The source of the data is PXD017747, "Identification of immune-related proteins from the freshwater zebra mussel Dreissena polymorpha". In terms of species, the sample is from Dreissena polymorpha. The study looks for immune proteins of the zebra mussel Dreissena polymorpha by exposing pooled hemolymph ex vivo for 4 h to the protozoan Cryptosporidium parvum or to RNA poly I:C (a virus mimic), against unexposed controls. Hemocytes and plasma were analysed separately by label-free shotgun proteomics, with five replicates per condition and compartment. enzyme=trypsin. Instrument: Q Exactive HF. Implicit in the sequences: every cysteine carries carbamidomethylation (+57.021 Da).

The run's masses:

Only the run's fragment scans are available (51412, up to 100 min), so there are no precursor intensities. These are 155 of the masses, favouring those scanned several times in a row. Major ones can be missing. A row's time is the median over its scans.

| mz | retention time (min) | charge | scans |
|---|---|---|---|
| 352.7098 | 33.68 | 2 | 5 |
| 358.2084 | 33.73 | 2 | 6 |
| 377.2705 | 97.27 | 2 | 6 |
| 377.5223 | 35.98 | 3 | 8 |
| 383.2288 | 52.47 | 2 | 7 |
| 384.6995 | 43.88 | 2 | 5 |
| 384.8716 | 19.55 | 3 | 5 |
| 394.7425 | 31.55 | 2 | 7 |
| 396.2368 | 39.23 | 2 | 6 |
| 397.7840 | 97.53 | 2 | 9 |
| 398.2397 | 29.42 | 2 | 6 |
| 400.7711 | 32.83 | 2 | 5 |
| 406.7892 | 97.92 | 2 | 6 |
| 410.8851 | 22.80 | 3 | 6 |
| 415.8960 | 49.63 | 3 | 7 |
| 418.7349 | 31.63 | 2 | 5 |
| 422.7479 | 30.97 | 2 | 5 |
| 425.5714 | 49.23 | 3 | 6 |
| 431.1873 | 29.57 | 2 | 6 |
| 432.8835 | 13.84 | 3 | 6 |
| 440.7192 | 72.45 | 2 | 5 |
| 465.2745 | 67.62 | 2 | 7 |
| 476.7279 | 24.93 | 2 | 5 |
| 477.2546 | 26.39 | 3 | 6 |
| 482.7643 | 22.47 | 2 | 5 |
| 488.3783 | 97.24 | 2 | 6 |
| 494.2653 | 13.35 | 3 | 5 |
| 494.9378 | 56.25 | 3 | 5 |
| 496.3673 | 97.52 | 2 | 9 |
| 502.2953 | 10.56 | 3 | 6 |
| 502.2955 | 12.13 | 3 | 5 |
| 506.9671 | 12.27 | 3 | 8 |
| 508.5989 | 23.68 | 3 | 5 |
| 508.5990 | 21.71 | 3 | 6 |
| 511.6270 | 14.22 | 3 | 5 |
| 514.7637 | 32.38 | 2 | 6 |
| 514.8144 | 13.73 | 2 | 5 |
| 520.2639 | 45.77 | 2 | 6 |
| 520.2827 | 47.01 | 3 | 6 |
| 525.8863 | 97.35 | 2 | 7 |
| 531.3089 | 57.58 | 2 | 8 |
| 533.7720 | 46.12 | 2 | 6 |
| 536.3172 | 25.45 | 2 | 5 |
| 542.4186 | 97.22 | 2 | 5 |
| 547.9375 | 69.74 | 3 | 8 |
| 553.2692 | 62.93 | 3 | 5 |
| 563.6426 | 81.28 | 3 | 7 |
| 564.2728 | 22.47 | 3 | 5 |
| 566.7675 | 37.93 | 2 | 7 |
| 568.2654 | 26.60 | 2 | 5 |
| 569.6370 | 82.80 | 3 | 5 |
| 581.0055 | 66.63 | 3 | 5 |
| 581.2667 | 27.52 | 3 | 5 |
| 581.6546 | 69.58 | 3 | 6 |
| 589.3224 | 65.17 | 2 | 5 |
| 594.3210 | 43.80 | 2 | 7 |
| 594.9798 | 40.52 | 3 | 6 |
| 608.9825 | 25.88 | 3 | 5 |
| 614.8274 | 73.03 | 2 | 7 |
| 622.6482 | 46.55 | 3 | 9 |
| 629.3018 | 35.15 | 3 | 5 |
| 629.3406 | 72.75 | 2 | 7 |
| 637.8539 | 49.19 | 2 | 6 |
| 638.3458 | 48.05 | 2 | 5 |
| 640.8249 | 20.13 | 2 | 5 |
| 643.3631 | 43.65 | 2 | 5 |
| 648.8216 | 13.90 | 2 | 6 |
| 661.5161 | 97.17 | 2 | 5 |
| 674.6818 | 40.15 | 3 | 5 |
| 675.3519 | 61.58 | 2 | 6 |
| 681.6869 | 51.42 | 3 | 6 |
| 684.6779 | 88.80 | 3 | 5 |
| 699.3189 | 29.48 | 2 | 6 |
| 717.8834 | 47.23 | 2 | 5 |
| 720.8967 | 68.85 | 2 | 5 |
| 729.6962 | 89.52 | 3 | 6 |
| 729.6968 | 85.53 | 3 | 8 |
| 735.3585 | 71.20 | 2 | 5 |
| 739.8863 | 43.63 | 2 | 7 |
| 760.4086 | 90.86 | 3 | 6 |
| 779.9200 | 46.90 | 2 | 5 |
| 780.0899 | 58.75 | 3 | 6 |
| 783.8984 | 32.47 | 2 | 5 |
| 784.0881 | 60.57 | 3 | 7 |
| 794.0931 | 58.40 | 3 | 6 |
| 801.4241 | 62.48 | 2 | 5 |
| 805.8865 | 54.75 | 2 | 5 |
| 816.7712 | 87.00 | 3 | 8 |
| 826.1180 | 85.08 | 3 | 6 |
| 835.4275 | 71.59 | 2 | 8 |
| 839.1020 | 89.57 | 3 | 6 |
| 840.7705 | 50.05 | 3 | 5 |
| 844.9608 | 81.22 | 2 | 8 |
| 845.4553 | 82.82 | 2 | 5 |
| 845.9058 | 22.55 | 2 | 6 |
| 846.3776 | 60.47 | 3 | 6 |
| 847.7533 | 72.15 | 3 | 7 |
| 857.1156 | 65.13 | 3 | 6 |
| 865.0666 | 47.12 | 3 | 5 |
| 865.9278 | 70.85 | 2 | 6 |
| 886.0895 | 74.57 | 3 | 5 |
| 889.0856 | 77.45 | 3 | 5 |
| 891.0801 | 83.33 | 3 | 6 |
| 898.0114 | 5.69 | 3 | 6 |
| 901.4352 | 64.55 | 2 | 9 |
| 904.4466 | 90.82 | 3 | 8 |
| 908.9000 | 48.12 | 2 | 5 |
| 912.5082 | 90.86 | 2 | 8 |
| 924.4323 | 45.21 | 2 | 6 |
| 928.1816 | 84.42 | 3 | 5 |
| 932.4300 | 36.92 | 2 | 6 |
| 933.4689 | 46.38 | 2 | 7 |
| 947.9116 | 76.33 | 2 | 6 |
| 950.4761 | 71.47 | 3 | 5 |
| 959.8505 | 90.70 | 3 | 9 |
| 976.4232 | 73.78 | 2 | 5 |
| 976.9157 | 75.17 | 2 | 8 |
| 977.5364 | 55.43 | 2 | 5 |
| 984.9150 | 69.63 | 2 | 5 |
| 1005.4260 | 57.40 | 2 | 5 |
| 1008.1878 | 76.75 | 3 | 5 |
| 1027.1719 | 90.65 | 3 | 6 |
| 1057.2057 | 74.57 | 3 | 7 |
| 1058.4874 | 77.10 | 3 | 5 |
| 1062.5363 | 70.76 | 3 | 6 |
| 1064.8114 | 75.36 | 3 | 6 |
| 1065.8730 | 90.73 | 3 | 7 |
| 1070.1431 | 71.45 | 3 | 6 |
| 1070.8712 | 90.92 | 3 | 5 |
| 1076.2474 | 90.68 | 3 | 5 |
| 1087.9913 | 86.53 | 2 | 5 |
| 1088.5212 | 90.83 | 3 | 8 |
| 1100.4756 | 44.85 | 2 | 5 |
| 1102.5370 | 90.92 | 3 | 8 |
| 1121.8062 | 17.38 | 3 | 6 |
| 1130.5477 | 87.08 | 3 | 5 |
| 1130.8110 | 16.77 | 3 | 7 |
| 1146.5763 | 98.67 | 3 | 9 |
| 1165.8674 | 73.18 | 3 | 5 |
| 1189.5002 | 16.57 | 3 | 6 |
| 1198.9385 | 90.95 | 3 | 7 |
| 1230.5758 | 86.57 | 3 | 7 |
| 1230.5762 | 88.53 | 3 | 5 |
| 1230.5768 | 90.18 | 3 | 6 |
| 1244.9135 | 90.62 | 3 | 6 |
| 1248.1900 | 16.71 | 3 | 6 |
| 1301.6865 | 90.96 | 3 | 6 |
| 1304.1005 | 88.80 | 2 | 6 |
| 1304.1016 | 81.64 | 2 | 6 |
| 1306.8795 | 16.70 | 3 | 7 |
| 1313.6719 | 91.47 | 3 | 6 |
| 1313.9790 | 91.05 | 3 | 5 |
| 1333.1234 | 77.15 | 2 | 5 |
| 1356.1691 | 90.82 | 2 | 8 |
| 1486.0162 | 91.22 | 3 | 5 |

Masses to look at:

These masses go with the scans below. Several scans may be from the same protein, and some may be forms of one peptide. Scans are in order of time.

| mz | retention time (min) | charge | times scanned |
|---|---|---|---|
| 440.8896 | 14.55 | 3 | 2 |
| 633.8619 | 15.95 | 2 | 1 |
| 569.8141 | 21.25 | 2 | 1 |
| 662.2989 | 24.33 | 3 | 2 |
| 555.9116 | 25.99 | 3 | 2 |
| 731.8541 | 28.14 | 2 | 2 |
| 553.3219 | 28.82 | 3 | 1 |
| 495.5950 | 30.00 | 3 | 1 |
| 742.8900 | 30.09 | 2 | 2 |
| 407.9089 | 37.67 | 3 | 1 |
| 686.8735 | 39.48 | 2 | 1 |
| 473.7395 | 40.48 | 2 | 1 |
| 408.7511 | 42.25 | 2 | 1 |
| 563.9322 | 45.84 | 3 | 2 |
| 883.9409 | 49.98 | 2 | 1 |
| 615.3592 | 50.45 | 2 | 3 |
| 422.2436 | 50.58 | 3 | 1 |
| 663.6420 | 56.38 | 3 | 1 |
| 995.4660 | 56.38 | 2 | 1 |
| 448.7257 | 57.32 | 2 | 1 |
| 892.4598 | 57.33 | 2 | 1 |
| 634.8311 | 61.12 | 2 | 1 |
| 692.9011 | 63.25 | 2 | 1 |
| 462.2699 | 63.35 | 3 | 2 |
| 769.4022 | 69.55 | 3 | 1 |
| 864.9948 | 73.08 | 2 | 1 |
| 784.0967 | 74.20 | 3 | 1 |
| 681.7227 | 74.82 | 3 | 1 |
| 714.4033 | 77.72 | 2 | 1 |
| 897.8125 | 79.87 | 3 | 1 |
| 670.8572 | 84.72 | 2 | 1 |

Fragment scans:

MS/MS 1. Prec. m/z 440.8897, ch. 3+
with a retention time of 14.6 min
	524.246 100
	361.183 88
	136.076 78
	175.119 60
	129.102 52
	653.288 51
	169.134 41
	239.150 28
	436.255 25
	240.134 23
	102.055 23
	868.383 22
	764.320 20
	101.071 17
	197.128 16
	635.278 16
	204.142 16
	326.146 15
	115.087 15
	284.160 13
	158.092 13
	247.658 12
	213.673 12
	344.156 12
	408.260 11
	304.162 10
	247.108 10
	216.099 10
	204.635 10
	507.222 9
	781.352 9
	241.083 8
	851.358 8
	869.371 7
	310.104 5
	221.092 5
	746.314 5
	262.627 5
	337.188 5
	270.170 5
First choice: QKPVSQEYGER
Estimated confidence: secure
Other candidates: nothing close
Ion assignments: 101.071 a1; 102.055 immonium E; 136.076 immonium Y; 158.092 y1-NH3; 169.134 internal-PV-CO; 175.119 y1; 197.128 internal-PV; 216.099 internal-SQ; 221.092 internal-YG; 239.150 b2-H2O; 240.134 b2-NH3; 262.627 y4 2+; 284.160 internal-PVS; 304.162 y2; 337.188 b3-NH3; 344.156 y3-NH3; 361.183 y3; 436.255 b4-NH3; 507.222 y4-NH3; 524.246 y4; 635.278 y5-H2O; 653.288 y5; 764.320 y6-NH3; 781.352 y6; 851.358 y7-NH3; 868.383 y7

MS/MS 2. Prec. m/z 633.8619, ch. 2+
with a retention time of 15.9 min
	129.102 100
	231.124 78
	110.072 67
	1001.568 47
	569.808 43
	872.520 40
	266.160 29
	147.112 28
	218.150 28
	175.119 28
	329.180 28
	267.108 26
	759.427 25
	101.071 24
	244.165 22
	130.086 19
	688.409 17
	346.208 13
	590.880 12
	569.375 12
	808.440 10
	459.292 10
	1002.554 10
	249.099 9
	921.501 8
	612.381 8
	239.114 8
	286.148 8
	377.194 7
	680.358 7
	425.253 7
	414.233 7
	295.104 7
First choice: KHELATQIQAK
Estimated confidence: secure
Other candidates: nothing close
Ion assignments: 101.071 immonium Q; 110.072 immonium H; 129.102 y1-H2O; 130.086 y1-NH3; 147.112 y1; 218.150 y2; 239.114 internal-HE-CO; 249.099 internal-HE-H2O; 266.160 b2; 267.108 internal-HE; 329.180 y3-NH3; 346.208 y3; 377.194 b3-H2O; 414.233 internal-LATQ; 459.292 y4; 569.808 y10 2+; 688.409 y6; 759.427 y7; 808.440 b7; 872.520 y8; 921.501 b8; 1001.568 y9

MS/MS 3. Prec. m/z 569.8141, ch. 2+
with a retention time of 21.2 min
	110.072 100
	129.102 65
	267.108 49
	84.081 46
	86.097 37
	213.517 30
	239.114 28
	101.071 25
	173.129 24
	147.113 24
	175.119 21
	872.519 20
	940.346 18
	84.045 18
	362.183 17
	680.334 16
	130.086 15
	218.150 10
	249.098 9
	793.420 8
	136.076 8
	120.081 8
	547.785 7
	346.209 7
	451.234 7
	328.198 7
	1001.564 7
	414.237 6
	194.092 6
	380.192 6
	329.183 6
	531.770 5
Relative to scan 2, the neutral mass is about 128.10 Da lighter. The peaks in common include that scan's y1, y2, y3, y8 and y9. Shifted by that mass: scan 2's b7 to 680.334 (b6 here), b8 to 793.420 (b7 here).
First choice: HELATQIQAK
Estimated confidence: secure
Other candidates: nothing close
Ion assignments: 84.045 immonium E-H2O; 84.081 immonium K-NH3; 86.097 immonium L/I; 101.071 immonium Q; 110.072 immonium H; 129.102 y1-H2O; 130.086 y1-NH3; 147.113 y1; 218.150 y2; 239.114 a2; 249.098 b2-H2O; 267.108 b2; 328.198 y3-H2O; 329.183 y3-NH3; 346.209 y3; 362.183 b3-H2O; 380.192 b3; 414.237 internal-LATQ; 451.234 b4; 680.334 b6; 793.420 b7; 872.519 y8; 1001.564 y9

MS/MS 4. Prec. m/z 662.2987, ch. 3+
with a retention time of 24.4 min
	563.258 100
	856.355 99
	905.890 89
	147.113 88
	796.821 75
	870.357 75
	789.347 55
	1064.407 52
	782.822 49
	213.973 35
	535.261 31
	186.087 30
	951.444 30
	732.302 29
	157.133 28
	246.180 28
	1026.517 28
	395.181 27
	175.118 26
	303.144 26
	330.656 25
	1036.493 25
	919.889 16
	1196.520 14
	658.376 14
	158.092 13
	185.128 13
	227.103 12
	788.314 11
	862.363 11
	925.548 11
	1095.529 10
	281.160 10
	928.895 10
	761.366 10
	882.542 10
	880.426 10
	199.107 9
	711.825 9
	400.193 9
First choice: YRNEPECDENREFVK
Estimated confidence: secure
Other candidates: nothing close
Ion assignments: 147.113 y1; 199.107 internal-EP-CO; 227.103 internal-EP; 246.180 y2; 303.144 b2-NH3; 330.656 b5 2+; 395.181 b6 2+; 400.193 internal-RNE; 535.261 a4; 563.258 b4; 711.825 y11 2+; 732.302 b11 2+; 788.314 b12-NH3 2+; 789.347 b6; 796.821 b12 2+; 870.357 b13 2+; 919.889 b14 2+; 1036.493 y8; 1064.407 b8; 1196.520 y9

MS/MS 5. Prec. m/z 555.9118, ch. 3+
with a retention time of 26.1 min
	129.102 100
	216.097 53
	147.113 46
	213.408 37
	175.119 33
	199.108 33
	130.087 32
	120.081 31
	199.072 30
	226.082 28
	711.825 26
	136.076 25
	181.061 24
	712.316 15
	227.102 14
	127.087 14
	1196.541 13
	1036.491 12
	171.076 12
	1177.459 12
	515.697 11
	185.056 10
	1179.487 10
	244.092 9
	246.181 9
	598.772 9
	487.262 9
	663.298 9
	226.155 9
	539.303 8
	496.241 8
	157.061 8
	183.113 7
Compared with scan 4, this peptide measures about 319.16 Da lighter. The peaks in common include that scan's y1, y2, y8, y9 and y11 2+. Moved by the same mass: that scan's b4 to 244.092 (b2 here).
First choice: NEPECDENREFVK
Estimated confidence: secure
Other candidates: nothing close
Ion assignments: 120.081 immonium F; 129.102 y1-H2O; 130.087 y1-NH3; 147.113 y1; 199.108 internal-EP-CO; 216.097 a2; 226.082 b2-H2O; 227.102 internal-EP; 244.092 b2; 246.181 y2; 598.772 y9 2+; 663.298 y10 2+; 711.825 y11 2+; 1036.491 y8; 1196.541 y9

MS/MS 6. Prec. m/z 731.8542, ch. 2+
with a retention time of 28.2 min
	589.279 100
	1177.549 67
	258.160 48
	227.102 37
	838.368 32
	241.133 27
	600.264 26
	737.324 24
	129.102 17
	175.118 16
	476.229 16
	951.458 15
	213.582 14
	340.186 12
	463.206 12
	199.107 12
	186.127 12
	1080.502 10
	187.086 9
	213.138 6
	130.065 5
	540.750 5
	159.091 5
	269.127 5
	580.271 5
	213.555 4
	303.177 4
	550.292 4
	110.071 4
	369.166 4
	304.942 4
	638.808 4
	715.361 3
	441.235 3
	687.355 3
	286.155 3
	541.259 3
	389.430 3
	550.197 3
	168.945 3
First choice: WVPEITHHCQR
Estimated confidence: secure
Other candidates: nothing close
Ion assignments: 110.071 immonium H; 159.091 immonium W; 175.118 y1; 199.107 internal-PE-CO; 227.102 internal-PE; 258.160 a2; 286.155 b2; 303.177 y2; 340.186 internal-PEI; 369.166 y5 2+; 441.235 internal-PEIT; 463.206 y3; 476.229 y7 2+; 540.750 y8 2+; 580.271 y9-H2O 2+; 589.279 y9 2+; 600.264 y4; 638.808 y10 2+; 737.324 y5; 838.368 y6; 951.458 y7; 1080.502 y8; 1177.549 y9

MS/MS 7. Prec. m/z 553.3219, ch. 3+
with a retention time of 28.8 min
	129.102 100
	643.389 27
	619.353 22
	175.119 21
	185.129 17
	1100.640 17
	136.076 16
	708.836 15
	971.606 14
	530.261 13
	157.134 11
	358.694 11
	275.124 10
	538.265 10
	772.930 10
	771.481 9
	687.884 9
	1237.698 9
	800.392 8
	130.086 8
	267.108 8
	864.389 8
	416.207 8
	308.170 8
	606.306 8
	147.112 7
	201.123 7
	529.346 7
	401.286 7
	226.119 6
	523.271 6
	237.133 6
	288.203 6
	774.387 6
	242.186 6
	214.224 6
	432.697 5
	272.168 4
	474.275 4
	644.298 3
First choice: IAVHHESLKNQLLR
Estimated confidence: secure
Other candidates: nothing close
Ion assignments: 157.134 a2; 175.119 y1; 185.129 b2; 288.203 y2; 308.170 internal-AVH; 401.286 y3; 529.346 y4; 619.353 y10 2+; 643.389 y5; 687.884 y11 2+; 771.481 y6; 772.930 y13 2+; 774.387 b7; 971.606 y8; 1100.640 y9; 1237.698 y10

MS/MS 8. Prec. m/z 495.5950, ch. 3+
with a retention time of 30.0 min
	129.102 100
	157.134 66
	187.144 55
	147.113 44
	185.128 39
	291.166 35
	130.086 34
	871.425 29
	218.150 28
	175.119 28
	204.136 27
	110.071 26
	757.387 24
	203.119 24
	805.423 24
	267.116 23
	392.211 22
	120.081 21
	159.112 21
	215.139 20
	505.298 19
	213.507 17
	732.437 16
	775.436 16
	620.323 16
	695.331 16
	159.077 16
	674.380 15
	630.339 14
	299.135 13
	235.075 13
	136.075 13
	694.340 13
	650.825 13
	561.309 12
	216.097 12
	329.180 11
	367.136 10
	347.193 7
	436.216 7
First choice: IATGGTINHDLTSGK
Estimated confidence: secure
Other candidates: nothing close
Ion assignments: 110.071 immonium H; 129.102 y1-H2O; 130.086 y1-NH3; 147.113 y1; 157.134 a2; 159.077 internal-TG; 185.128 b2; 187.144 internal-TI-CO; 204.136 y2; 215.139 internal-TI; 216.097 internal-TGG; 291.166 y3; 329.180 internal-TIN; 367.136 internal-NHD; 392.211 y4; 436.216 y8 2+; 505.298 y5; 620.323 y6; 650.825 y13 2+; 757.387 y7; 871.425 y8

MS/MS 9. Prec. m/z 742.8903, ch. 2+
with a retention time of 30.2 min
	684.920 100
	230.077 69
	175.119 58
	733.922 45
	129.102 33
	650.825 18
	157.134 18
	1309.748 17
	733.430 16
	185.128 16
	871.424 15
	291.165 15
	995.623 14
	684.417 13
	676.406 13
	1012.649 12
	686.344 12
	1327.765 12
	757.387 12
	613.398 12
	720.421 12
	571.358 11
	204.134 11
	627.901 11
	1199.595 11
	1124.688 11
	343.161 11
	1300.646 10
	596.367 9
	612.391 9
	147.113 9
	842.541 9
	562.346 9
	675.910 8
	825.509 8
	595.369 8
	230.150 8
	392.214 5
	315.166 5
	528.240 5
The same neutral mass as scan 8, in a different charge state and at about the same time. Recurring here: scan 8's b2, y1, y2, y3, y4, y7, y8 and y13 2+.
First choice: IATGGTINHDLTSGK
Estimated confidence: secure
Other candidates: nothing close
Ion assignments: 129.102 y1-H2O; 147.113 y1; 157.134 a2; 185.128 b2; 204.134 y2; 291.165 y3; 392.214 y4; 650.825 y13 2+; 686.344 y14 2+; 757.387 y7; 871.424 y8; 1199.595 y12; 1300.646 y13

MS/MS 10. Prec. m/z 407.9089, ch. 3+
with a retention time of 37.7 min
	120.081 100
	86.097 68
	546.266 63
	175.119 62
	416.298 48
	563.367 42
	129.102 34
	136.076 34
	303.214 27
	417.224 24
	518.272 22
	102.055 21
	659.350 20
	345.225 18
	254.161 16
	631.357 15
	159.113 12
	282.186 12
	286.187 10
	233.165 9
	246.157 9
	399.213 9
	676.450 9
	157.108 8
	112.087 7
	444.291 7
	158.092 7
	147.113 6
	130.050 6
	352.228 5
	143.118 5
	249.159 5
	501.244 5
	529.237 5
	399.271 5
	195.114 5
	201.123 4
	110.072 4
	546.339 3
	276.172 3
First choice: RPYELFLKR
Estimated confidence: secure
Other candidates: nothing close
Ion assignments: 86.097 immonium L/I; 102.055 immonium E; 112.087 immonium R-NH3; 120.081 immonium F; 136.076 immonium Y; 157.108 y1-H2O; 158.092 y1-NH3; 175.119 y1; 254.161 b2; 282.186 y4 2+; 286.187 y2-NH3; 303.214 y2; 399.213 b3-H2O; 399.271 y3-NH3; 416.298 y3; 417.224 b3; 518.272 a4; 529.237 b4-NH3; 546.266 b4; 546.339 y4-NH3; 563.367 y4; 631.357 a5; 659.350 b5; 676.450 y5

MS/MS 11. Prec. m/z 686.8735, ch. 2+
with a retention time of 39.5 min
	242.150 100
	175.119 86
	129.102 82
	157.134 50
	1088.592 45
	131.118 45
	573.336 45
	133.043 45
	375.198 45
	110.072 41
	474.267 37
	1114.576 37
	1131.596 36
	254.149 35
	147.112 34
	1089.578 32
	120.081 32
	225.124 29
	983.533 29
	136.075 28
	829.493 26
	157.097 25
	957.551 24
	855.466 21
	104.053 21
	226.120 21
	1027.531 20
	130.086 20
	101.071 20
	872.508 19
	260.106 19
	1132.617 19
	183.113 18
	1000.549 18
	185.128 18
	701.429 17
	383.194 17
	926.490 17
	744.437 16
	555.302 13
First choice: IQMQQK(carb)VVAER
Estimated confidence: probable
Other candidates: nothing close
Ion assignments: 101.071 immonium Q; 104.053 immonium M; 175.119 y1; 225.124 b2-NH3; 242.150 b2; 260.106 internal-QM; 375.198 y3; 474.267 y4; 573.336 y5; 744.437 y6; 855.466 y7-NH3; 983.533 y8-NH3; 1000.549 y8; 1114.576 y9-NH3; 1131.596 y9

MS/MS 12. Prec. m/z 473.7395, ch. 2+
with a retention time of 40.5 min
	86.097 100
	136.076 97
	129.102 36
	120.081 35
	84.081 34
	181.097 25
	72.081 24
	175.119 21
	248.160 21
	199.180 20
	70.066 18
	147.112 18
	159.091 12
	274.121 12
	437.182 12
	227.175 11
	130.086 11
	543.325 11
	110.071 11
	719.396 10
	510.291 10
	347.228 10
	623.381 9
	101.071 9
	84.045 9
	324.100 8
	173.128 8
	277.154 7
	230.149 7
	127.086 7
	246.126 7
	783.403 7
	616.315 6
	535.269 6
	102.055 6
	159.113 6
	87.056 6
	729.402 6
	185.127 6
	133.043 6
First choice: YCIYVTK
Estimated confidence: secure
Other candidates: nothing close
Ion assignments: 72.081 immonium V; 84.081 immonium K-NH3; 86.097 immonium L/I; 129.102 y1-H2O; 130.086 y1-NH3; 133.043 immonium C(cam); 136.076 immonium Y; 147.112 y1; 230.149 y2-H2O; 246.126 internal-CI-CO; 248.160 y2; 274.121 internal-CI; 277.154 internal-IY; 324.100 b2; 347.228 y3; 437.182 b3; 510.291 y4; 783.403 y6

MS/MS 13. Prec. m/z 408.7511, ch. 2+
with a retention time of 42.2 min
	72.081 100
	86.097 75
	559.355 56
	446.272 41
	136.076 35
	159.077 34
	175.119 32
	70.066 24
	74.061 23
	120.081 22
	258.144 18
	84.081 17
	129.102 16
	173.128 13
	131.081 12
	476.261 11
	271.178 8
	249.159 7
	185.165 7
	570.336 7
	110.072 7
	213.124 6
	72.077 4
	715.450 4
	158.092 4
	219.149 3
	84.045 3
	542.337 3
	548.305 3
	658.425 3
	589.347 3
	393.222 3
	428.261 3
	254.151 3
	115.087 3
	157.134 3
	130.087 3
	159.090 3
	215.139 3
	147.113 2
First choice: TGVLGTLR
Estimated confidence: probable
Other candidates: nothing close
Ion assignments: 72.081 immonium V; 74.061 a1; 86.097 immonium L/I; 131.081 a2; 158.092 y1-NH3; 159.077 b2; 175.119 y1; 215.139 internal-TL; 258.144 b3; 271.178 y2-NH3; 428.261 y4-H2O; 446.272 y4; 542.337 y5-NH3; 559.355 y5; 658.425 y6; 715.450 y7

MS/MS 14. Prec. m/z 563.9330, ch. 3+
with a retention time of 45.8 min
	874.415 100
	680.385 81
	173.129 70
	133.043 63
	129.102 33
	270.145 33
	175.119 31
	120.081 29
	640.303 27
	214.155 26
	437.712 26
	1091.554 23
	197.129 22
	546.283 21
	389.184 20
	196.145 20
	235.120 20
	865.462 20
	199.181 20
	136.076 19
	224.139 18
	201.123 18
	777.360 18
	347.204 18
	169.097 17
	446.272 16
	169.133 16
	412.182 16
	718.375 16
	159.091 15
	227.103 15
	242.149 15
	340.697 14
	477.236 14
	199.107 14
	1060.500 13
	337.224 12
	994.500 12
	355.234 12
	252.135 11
First choice: SLCPATWPHYSGSAR
Estimated confidence: secure
Other candidates: nothing close
Ion assignments: 133.043 immonium C(cam); 136.076 immonium Y; 159.091 immonium W; 173.129 a2; 175.119 y1; 201.123 b2; 252.135 internal-PAT-H2O; 270.145 internal-PAT; 389.184 y7 2+; 437.712 y8 2+; 477.236 y5; 640.303 y6; 777.360 y7; 874.415 y8; 1060.500 y9
Likely interfering peptide: QLLIEPEGQPHVATR (3+), giving 242.149 b2; 347.204 y3; 355.234 b3; 446.272 y4; 680.385 y6; 865.462 y8; 994.500 y9; 1091.554 y10

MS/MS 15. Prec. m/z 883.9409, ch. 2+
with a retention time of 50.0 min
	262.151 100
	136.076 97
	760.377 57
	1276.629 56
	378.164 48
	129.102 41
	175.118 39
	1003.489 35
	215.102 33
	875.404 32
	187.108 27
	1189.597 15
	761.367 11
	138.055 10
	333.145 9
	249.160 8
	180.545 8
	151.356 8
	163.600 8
First choice: DVYISSVKDHFVDSR
Estimated confidence: secure
Other candidates: nothing close
Ion assignments: 136.076 immonium Y; 175.118 y1; 187.108 a2; 215.102 b2; 262.151 y2; 378.164 b3; 760.377 y6; 875.404 y7; 1003.489 y8; 1189.597 y10; 1276.629 y11

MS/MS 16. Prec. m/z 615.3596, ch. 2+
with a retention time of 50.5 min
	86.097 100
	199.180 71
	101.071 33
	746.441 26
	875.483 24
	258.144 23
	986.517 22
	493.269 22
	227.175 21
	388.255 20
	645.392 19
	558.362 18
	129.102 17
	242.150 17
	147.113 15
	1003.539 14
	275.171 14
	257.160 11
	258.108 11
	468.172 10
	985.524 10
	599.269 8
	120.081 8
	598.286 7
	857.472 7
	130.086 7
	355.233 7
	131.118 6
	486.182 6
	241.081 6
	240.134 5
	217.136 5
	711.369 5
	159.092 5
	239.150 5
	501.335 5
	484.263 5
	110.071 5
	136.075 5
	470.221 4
First choice: LLQETSGLLQK
Estimated confidence: secure
Other candidates: nothing close
Ion assignments: 86.097 immonium L/I; 101.071 immonium Q; 129.102 y1-H2O; 130.086 y1-NH3; 147.113 y1; 199.180 a2; 227.175 b2; 242.150 internal-LQ; 257.160 y2-H2O; 258.108 internal-QE; 258.144 y2-NH3; 275.171 y2; 355.233 b3; 388.255 y3; 493.269 y9-H2O 2+; 501.335 y4; 558.362 y5; 645.392 y6; 711.369 b7-H2O; 746.441 y7; 857.472 y8-H2O; 875.483 y8; 985.524 y9-H2O; 986.517 y9-NH3; 1003.539 y9

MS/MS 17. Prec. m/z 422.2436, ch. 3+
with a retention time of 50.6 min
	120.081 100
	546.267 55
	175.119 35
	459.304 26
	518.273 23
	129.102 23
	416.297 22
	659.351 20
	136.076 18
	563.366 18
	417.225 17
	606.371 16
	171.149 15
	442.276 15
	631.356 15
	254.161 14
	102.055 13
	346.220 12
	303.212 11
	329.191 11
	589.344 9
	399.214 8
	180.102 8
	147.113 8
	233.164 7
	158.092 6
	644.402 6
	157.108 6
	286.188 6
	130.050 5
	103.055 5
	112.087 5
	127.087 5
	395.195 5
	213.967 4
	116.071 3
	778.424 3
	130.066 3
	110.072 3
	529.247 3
Against scan 10, this peptide measures about 43.00 Da heavier. The peaks in common include scan 10's b2, b3, b4, b5 and y1. Moved by the same mass: scan 10's y2 to 346.220, y3 to 459.304, y4 to 606.371.
First choice: RPYELFLK(carb)R
Estimated confidence: probable
Other candidates: nothing close
Ion assignments: 102.055 immonium E; 112.087 immonium R-NH3; 120.081 immonium F; 136.076 immonium Y; 157.108 y1-H2O; 158.092 y1-NH3; 175.119 y1; 254.161 b2; 329.191 y2-NH3; 346.220 y2; 399.214 b3-H2O; 417.225 b3; 442.276 y3-NH3; 459.304 y3; 518.273 a4; 546.267 b4; 589.344 y4-NH3; 606.371 y4; 631.356 a5; 659.351 b5

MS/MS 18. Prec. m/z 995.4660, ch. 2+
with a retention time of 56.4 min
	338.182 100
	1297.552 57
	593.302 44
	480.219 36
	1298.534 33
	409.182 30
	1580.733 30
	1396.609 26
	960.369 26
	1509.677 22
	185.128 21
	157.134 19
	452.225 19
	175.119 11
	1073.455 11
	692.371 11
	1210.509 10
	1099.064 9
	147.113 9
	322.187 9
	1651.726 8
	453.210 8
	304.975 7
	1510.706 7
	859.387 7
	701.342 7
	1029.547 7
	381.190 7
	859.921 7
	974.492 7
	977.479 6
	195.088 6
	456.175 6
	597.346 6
First choice: DGVHALVSHLGYGDDDYR selected as M+1
Estimated confidence: secure
Other candidates: nothing close
Ion assignments: 157.134 internal-AL-CO; 175.119 y1; 185.128 internal-AL; 322.187 internal-HAL; 338.182 y2; 381.190 a4; 409.182 b4; 452.225 a5; 453.210 y3; 480.219 b5; 593.302 b6; 692.371 b7; 859.387 y15 2+; 960.369 y8; 1029.547 b10; 1073.455 y9; 1210.509 y10; 1297.552 y11; 1396.609 y12; 1509.677 y13; 1580.733 y14; 1651.726 b16

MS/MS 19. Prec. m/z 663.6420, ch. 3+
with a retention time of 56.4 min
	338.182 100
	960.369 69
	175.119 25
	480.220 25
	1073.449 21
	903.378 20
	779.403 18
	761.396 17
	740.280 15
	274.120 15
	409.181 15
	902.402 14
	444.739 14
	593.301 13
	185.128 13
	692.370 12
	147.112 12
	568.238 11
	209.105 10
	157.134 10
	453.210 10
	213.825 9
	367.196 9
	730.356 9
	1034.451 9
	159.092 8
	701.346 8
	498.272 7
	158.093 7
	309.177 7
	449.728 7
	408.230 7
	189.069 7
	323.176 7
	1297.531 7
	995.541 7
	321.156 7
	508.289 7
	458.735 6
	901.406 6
First choice: DGVHALVSHLGYGDDDYR
Estimated confidence: secure
Other candidates: nothing close
Ion assignments: 157.134 internal-AL-CO; 158.093 y1-NH3; 175.119 y1; 185.128 internal-AL; 209.105 internal-HA; 321.156 y2-NH3; 338.182 y2; 409.181 b4; 449.728 b9-H2O 2+; 453.210 y3; 458.735 b9 2+; 480.220 b5; 568.238 y4; 593.301 b6; 692.370 b7; 740.280 y6; 761.396 b8-H2O; 779.403 b8; 960.369 y8; 1073.449 y9; 1297.531 y11

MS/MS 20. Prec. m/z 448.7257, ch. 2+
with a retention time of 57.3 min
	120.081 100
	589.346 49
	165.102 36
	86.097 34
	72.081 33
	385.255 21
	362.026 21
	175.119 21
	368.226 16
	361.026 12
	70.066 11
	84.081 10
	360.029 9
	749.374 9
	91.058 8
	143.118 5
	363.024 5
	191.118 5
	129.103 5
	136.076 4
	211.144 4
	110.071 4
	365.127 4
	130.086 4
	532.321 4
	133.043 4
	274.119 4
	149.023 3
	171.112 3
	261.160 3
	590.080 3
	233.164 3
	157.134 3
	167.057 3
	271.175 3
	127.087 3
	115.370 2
First choice: FCGFPLR
Estimated confidence: secure
Other candidates: nothing close
Ion assignments: 70.066 immonium P; 86.097 immonium L/I; 120.081 immonium F; 133.043 immonium C(cam); 175.119 y1; 211.144 internal-PL; 271.175 y2-NH3; 365.127 b3; 368.226 y3-NH3; 385.255 y3; 532.321 y4; 589.346 y5; 749.374 y6

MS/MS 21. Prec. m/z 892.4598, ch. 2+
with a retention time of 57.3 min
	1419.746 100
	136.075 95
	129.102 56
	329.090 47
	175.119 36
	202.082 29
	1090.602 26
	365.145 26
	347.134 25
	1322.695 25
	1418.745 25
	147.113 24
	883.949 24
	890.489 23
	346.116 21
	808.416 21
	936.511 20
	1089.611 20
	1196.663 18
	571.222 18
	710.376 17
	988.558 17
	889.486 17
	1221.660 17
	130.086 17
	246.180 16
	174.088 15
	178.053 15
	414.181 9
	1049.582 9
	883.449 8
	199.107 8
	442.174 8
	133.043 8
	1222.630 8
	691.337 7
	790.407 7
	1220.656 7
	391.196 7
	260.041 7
First choice: QGCIEFIKGDNYLVK
Estimated confidence: secure
Other candidates: nothing close
Ion assignments: 129.102 y1-H2O; 130.086 y1-NH3; 133.043 immonium C(cam); 136.075 immonium Y; 147.113 y1; 246.180 y2; 329.090 b3-NH3; 346.116 b3; 391.196 internal-NYL; 442.174 b4-NH3; 790.407 y7-H2O; 808.416 y7; 883.449 precursor-H2O 2+; 936.511 y8; 1196.663 y10
Likely interfering peptide: NSYPTMTVNVELMKR (2+), giving 175.119 y1; 202.082 b2; 365.145 b3; 889.486 y7; 988.558 y8; 1089.611 y9; 1418.745 y12

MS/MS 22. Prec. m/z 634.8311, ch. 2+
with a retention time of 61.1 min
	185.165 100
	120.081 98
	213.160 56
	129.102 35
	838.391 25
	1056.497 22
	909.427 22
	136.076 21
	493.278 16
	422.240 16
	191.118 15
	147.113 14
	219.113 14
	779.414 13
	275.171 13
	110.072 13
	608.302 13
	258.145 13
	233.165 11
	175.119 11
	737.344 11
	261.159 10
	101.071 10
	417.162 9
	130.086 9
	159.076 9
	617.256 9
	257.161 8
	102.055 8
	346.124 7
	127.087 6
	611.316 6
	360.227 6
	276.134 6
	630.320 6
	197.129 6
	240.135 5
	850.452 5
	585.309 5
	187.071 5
First choice: VLFATEDAFQK
Estimated confidence: secure
Other candidates: nothing close
Ion assignments: 101.071 immonium Q; 102.055 immonium E; 120.081 immonium F; 129.102 y1-H2O; 130.086 y1-NH3; 147.113 y1; 159.076 internal-DA-CO; 185.165 a2; 187.071 internal-DA; 191.118 internal-FA-CO; 213.160 b2; 219.113 internal-FA; 233.165 internal-LF-CO; 257.161 y2-H2O; 258.145 y2-NH3; 261.159 internal-LF; 275.171 y2; 276.134 internal-FQ; 346.124 internal-TED; 360.227 b3; 417.162 internal-ATED; 422.240 y3; 493.278 y4; 608.302 y5; 737.344 y6; 838.391 y7; 909.427 y8; 1056.497 y9

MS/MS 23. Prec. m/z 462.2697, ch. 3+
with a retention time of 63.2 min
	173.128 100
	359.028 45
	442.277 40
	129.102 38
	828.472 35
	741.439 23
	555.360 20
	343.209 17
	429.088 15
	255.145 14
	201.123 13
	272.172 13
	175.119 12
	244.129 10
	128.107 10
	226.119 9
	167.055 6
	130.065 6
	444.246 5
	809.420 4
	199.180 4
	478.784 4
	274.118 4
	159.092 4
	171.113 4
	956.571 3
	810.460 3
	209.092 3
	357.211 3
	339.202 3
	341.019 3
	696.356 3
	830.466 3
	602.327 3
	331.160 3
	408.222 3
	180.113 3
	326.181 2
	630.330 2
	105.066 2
First choice: SILDKSWIVAPR
Estimated confidence: secure
Other candidates: nothing close
Ion assignments: 159.092 immonium W; 171.113 internal-VA; 173.128 a2; 175.119 y1; 201.123 b2; 244.129 internal-DK; 255.145 y2-NH3; 272.172 y2; 274.118 internal-SW; 326.181 y3-NH3; 331.160 internal-DKS; 343.209 y3; 357.211 internal-LDK; 442.277 y4; 444.246 internal-LDKS; 478.784 y8 2+; 555.360 y5; 741.439 y6; 810.460 y7-H2O; 828.472 y7; 956.571 y8

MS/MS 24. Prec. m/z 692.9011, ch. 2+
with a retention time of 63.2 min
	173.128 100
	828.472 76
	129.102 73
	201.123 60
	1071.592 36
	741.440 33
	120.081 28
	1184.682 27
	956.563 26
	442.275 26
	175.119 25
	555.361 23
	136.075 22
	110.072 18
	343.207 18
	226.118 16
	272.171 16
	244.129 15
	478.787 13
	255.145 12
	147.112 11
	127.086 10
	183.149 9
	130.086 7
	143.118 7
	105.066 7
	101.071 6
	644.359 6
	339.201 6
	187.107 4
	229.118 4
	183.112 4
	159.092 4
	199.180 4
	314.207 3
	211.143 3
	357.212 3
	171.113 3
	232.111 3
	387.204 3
The same neutral mass as scan 23, in a different charge state and at about the same time. Recurring here: scan 23's y2, y3, y4, y5, y6, y7, y8 and y8 2+.
First choice: SILDKSWIVAPR
Estimated confidence: secure
Other candidates: nothing close
Ion assignments: 143.118 internal-VA-CO; 159.092 immonium W; 171.113 internal-VA; 173.128 a2; 175.119 y1; 183.112 b2-H2O; 201.123 b2; 229.118 internal-LD; 244.129 internal-DK; 255.145 y2-NH3; 272.171 y2; 314.207 b3; 343.207 y3; 357.212 internal-LDK; 387.204 internal-SWI; 442.275 y4; 478.787 y8 2+; 555.361 y5; 644.359 b6; 741.440 y6; 828.472 y7; 956.563 y8; 1071.592 y9; 1184.682 y10

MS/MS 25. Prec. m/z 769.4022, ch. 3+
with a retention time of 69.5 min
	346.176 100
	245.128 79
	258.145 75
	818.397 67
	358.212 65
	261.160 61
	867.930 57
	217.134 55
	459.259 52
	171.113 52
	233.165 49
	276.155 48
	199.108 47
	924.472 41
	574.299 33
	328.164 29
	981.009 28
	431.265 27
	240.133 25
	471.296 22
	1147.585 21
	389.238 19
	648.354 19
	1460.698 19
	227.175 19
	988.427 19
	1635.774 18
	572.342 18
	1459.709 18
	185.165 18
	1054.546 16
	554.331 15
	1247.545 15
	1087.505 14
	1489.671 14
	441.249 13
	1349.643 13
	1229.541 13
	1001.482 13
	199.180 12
First choice: TPFLLVGTQSDLRDDASTIEK
Estimated confidence: secure
Other candidates: nothing close
Ion assignments: 171.113 a2; 199.108 b2; 199.180 internal-LL-CO; 217.134 internal-PF-CO; 227.175 internal-LL; 233.165 internal-FL-CO; 245.128 internal-PF; 258.145 y2-H2O; 261.160 internal-FL; 276.155 y2; 328.164 b3-H2O; 346.176 b3; 358.212 internal-PFL; 389.238 y3; 431.265 a4; 441.249 b4-H2O; 459.259 b4; 471.296 internal-PFLL; 554.331 b5-H2O; 572.342 b5; 574.299 y10 2+; 648.354 y6; 818.397 y15 2+; 867.930 y16 2+; 924.472 y17 2+; 981.009 y18 2+; 1054.546 y19 2+; 1147.585 y10; 1349.643 y12; 1459.709 y13-H2O; 1460.698 y13-NH3; 1635.774 y15

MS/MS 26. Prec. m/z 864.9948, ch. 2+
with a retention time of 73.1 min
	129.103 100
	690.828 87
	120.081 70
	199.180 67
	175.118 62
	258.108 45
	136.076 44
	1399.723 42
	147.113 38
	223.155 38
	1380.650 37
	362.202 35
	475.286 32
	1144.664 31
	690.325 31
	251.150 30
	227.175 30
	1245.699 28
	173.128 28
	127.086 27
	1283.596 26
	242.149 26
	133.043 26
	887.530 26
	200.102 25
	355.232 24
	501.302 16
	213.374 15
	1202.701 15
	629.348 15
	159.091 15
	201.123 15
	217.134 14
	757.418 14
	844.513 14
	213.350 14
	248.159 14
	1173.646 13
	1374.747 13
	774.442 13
Relative to scan 16, the neutral mass is about 499.27 Da heavier. Shared peaks include that scan's b2, b3 and y1. Moved by the same mass: that scan's y2 to 774.442 (y6 here), y3 to 887.530 (y7 here), y6 to 1144.664 (y10 here), y8 to 1374.747 (y12 here).
First choice: LLQETSGLLQK(carb)LNTK
Estimated confidence: probable
Other candidates: nothing close
Ion assignments: 129.103 y1-H2O; 147.113 y1; 199.180 a2; 227.175 b2; 248.159 y2; 355.232 b3; 362.202 y3; 475.286 y4; 757.418 y6-NH3; 774.442 y6; 887.530 y7; 1144.664 y10; 1374.747 y12

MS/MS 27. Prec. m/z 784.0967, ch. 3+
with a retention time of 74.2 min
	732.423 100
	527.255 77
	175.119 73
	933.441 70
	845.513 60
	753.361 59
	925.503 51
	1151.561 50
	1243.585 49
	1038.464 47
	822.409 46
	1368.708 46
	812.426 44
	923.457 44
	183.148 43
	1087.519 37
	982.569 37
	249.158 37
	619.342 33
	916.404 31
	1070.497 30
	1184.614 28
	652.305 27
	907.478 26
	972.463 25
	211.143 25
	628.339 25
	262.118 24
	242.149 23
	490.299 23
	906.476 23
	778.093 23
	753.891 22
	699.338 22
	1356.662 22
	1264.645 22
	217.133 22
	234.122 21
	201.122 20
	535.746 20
First choice: QIERGDIILQSDHIIETLTR
Estimated confidence: secure
Other candidates: nothing close
Ion assignments: 175.119 y1; 242.149 b2; 490.299 y4; 619.342 y5; 699.338 b6; 732.423 y6; 778.093 precursor-H2O 3+; 812.426 b7; 845.513 y7; 925.503 b8; 982.569 y8; 1184.614 y10; 1368.708 b12

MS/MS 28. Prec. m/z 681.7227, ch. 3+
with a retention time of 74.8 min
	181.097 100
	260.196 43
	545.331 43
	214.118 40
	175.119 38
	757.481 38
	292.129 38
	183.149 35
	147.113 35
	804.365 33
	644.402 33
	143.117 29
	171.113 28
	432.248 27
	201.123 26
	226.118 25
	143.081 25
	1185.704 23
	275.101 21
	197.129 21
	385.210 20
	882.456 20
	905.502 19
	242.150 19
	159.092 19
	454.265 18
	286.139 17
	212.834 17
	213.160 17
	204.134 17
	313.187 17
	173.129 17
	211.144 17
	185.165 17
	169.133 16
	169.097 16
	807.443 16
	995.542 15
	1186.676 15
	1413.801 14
First choice: YQPLKDISNGGIIVLGDIK
Estimated confidence: secure
Other candidates: nothing close
Ion assignments: 147.113 y1; 260.196 y2; 275.101 b2-NH3; 286.139 internal-LGD; 292.129 b2; 385.210 internal-VLGD; 432.248 y4; 454.265 internal-PLKD; 545.331 y5; 644.402 y6; 757.481 y7; 1185.704 y12; 1413.801 y14

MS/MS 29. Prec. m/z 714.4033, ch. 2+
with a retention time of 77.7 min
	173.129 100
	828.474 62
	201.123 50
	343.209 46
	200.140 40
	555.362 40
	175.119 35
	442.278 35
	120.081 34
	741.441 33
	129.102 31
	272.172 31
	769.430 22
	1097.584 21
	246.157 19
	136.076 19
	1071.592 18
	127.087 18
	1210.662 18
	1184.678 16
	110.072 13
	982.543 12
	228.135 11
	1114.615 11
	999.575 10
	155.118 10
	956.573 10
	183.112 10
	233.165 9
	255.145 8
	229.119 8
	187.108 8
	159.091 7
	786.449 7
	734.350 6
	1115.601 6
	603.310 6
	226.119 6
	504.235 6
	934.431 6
Relative to scan 24, this peptide measures about 43.00 Da heavier. The peaks in common include scan 24's b2, y1, y2, y3, y4, y5, y6 and y7. Moved by the same mass: that scan's y8 to 999.575.
First choice: SILDK(carb)SWIVAPR
Estimated confidence: probable
Other candidates: nothing close
Ion assignments: 159.091 immonium W; 173.129 a2; 175.119 y1; 183.112 b2-H2O; 201.123 b2; 229.119 internal-LD; 255.145 y2-NH3; 272.172 y2; 343.209 y3; 442.278 y4; 555.362 y5; 741.441 y6; 828.474 y7; 982.543 y8-NH3; 999.575 y8; 1097.584 y9-NH3; 1210.662 y10-NH3

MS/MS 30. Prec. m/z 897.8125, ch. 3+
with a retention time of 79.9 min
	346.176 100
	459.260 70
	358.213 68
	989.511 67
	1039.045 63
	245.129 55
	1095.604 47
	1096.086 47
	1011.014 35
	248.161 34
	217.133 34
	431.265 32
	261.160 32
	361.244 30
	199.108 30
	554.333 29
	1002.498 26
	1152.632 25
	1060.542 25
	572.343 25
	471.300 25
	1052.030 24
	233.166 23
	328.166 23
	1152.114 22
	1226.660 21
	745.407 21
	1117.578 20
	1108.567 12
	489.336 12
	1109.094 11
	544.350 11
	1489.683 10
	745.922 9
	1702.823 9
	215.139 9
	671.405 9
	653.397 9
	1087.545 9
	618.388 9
First choice: unidentified

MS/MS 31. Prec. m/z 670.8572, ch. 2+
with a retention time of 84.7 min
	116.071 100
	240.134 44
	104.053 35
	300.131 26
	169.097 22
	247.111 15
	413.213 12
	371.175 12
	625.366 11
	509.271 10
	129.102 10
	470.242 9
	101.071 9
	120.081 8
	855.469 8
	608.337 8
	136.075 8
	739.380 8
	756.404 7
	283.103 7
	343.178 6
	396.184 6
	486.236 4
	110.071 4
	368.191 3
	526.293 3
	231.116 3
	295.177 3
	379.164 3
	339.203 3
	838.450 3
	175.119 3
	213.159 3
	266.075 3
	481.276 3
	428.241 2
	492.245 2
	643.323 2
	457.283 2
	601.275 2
First choice: NGQLLVMVPAAMP
Estimated confidence: secure
Other candidates: nothing close
Ion assignments: 101.071 immonium Q; 104.053 immonium M; 116.071 y1; 169.097 internal-PA; 213.159 internal-LV; 231.116 internal-VM; 240.134 internal-PAA; 247.111 y2; 283.103 b3-NH3; 300.131 b3; 339.203 internal-VPAA; 371.175 y4-H2O; 396.184 b4-NH3; 413.213 b4; 457.283 internal-LLVM; 486.236 y5; 509.271 b5-NH3; 526.293 b5; 608.337 b6-NH3; 625.366 b6; 739.380 b7-NH3; 756.404 b7; 838.450 b8-NH3; 855.469 b8

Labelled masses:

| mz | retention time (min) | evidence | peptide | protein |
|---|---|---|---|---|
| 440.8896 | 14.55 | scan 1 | QKPVSQEYGER | Small monomeric GTPase (A0A9D4H4Y2) |
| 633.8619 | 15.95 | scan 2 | KHELATQIQAK | Uncharacterized protein (A0A9D4S3Y4) |
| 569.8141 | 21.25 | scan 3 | HELATQIQAK | Uncharacterized protein (A0A9D4S3Y4) |
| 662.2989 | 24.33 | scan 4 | YRNEPECDENREFVK | Uncharacterized protein (A0A9D4S3Y4) |
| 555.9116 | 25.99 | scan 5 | NEPECDENREFVK | Uncharacterized protein (A0A9D4S3Y4) |
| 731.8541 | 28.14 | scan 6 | WVPEITHHCQR | Small monomeric GTPase (A0A9D4H4Y2) |
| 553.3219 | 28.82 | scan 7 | IAVHHESLKNQLLR | Uncharacterized protein (A0A9D4S3Y4) |
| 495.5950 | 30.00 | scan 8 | IATGGTINHDLTSGK | Uncharacterized protein (A0A9D4S3Y4) |
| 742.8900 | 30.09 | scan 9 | IATGGTINHDLTSGK | Uncharacterized protein (A0A9D4S3Y4) |
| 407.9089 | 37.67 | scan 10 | RPYELFLKR | Uncharacterized protein (A0A9D4S3Y4) |
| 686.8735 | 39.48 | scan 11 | IQMQQK(carb)VVAER | Uncharacterized protein (A0A9D4S3Y4) |
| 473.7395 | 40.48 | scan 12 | YCIYVTK | Uncharacterized protein (A0A9D4S3Y4) |
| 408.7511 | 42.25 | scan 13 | TGVLGTLR | SAM domain-containing protein (A0A9D4IQV0) |
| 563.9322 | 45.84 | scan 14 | SLCPATWPHYSGSAR | Uncharacterized protein (A0A9D4S3Y4) |
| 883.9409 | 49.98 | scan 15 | DVYISSVKDHFVDSR | Uncharacterized protein (A0A9D4S3Y4) |
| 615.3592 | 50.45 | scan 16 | LLQETSGLLQK | Uncharacterized protein (A0A9D4S3Y4) |
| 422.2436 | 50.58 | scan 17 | RPYELFLK(carb)R | Uncharacterized protein (A0A9D4S3Y4) |
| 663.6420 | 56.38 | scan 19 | DGVHALVSHLGYGDDDYR | Uncharacterized protein (A0A9D4S3Y4) |
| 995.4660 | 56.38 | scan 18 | DGVHALVSHLGYGDDDYR selected as M+1 | Uncharacterized protein (A0A9D4S3Y4) |
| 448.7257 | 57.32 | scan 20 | FCGFPLR | SAM domain-containing protein (A0A9D4IQV0) |
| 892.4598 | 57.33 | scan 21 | QGCIEFIKGDNYLVK | Uncharacterized protein (A0A9D4S3Y4) |
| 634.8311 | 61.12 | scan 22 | VLFATEDAFQK | Uncharacterized protein (A0A9D4S3Y4) |
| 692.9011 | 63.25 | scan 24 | SILDKSWIVAPR | Uncharacterized protein (A0A9D4S3Y4) |
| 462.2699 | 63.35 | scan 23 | SILDKSWIVAPR | Uncharacterized protein (A0A9D4S3Y4) |
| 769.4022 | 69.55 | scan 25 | TPFLLVGTQSDLRDDASTIEK | Small monomeric GTPase (A0A9D4H4Y2) |
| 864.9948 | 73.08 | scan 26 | LLQETSGLLQK(carb)LNTK | Uncharacterized protein (A0A9D4S3Y4) |
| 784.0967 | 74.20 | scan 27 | QIERGDIILQSDHIIETLTR | Uncharacterized protein (A0A9D4S3Y4) |
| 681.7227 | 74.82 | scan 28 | YQPLKDISNGGIIVLGDIK | 26S proteasome regulatory subunit RPN2 C-terminal domain-containing protein (A0A9D4G6W6) |
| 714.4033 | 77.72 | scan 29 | SILDK(carb)SWIVAPR | Uncharacterized protein (A0A9D4S3Y4) |
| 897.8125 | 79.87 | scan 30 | unknown | - |
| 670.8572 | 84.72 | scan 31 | NGQLLVMVPAAMP | Uncharacterized protein (A0A9D4S3Y4) |

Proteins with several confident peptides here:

- Scans 1, 6 and 25: 3 peptides of Small monomeric GTPase (DPMN_128980, A0A9D4H4Y2). These scans cover residues 191-222 and 228-238 of its 414 residues.
- Scans 2, 3, 4, 5, 7, 8, 9, 10, 11, 12, 14, 15, 16, 17, 18, 19, 21, 22, 23, 24, 26, 27, 29 and 31: 19 peptides of Uncharacterized protein (DPMN_013757, A0A9D4S3Y4). These scans cover residues 297-305, 308-340, 353-363, 365-375, 427-441, 458-484, 500-510, 517-545, 553-559, 629-648, 661-690 and 694-706 of its 706 residues.
- Scans 13 and 20: 2 peptides of SAM domain-containing protein (DPMN_159617, A0A9D4IQV0). These scans cover residues 380-387 and 428-434 of its 552 residues.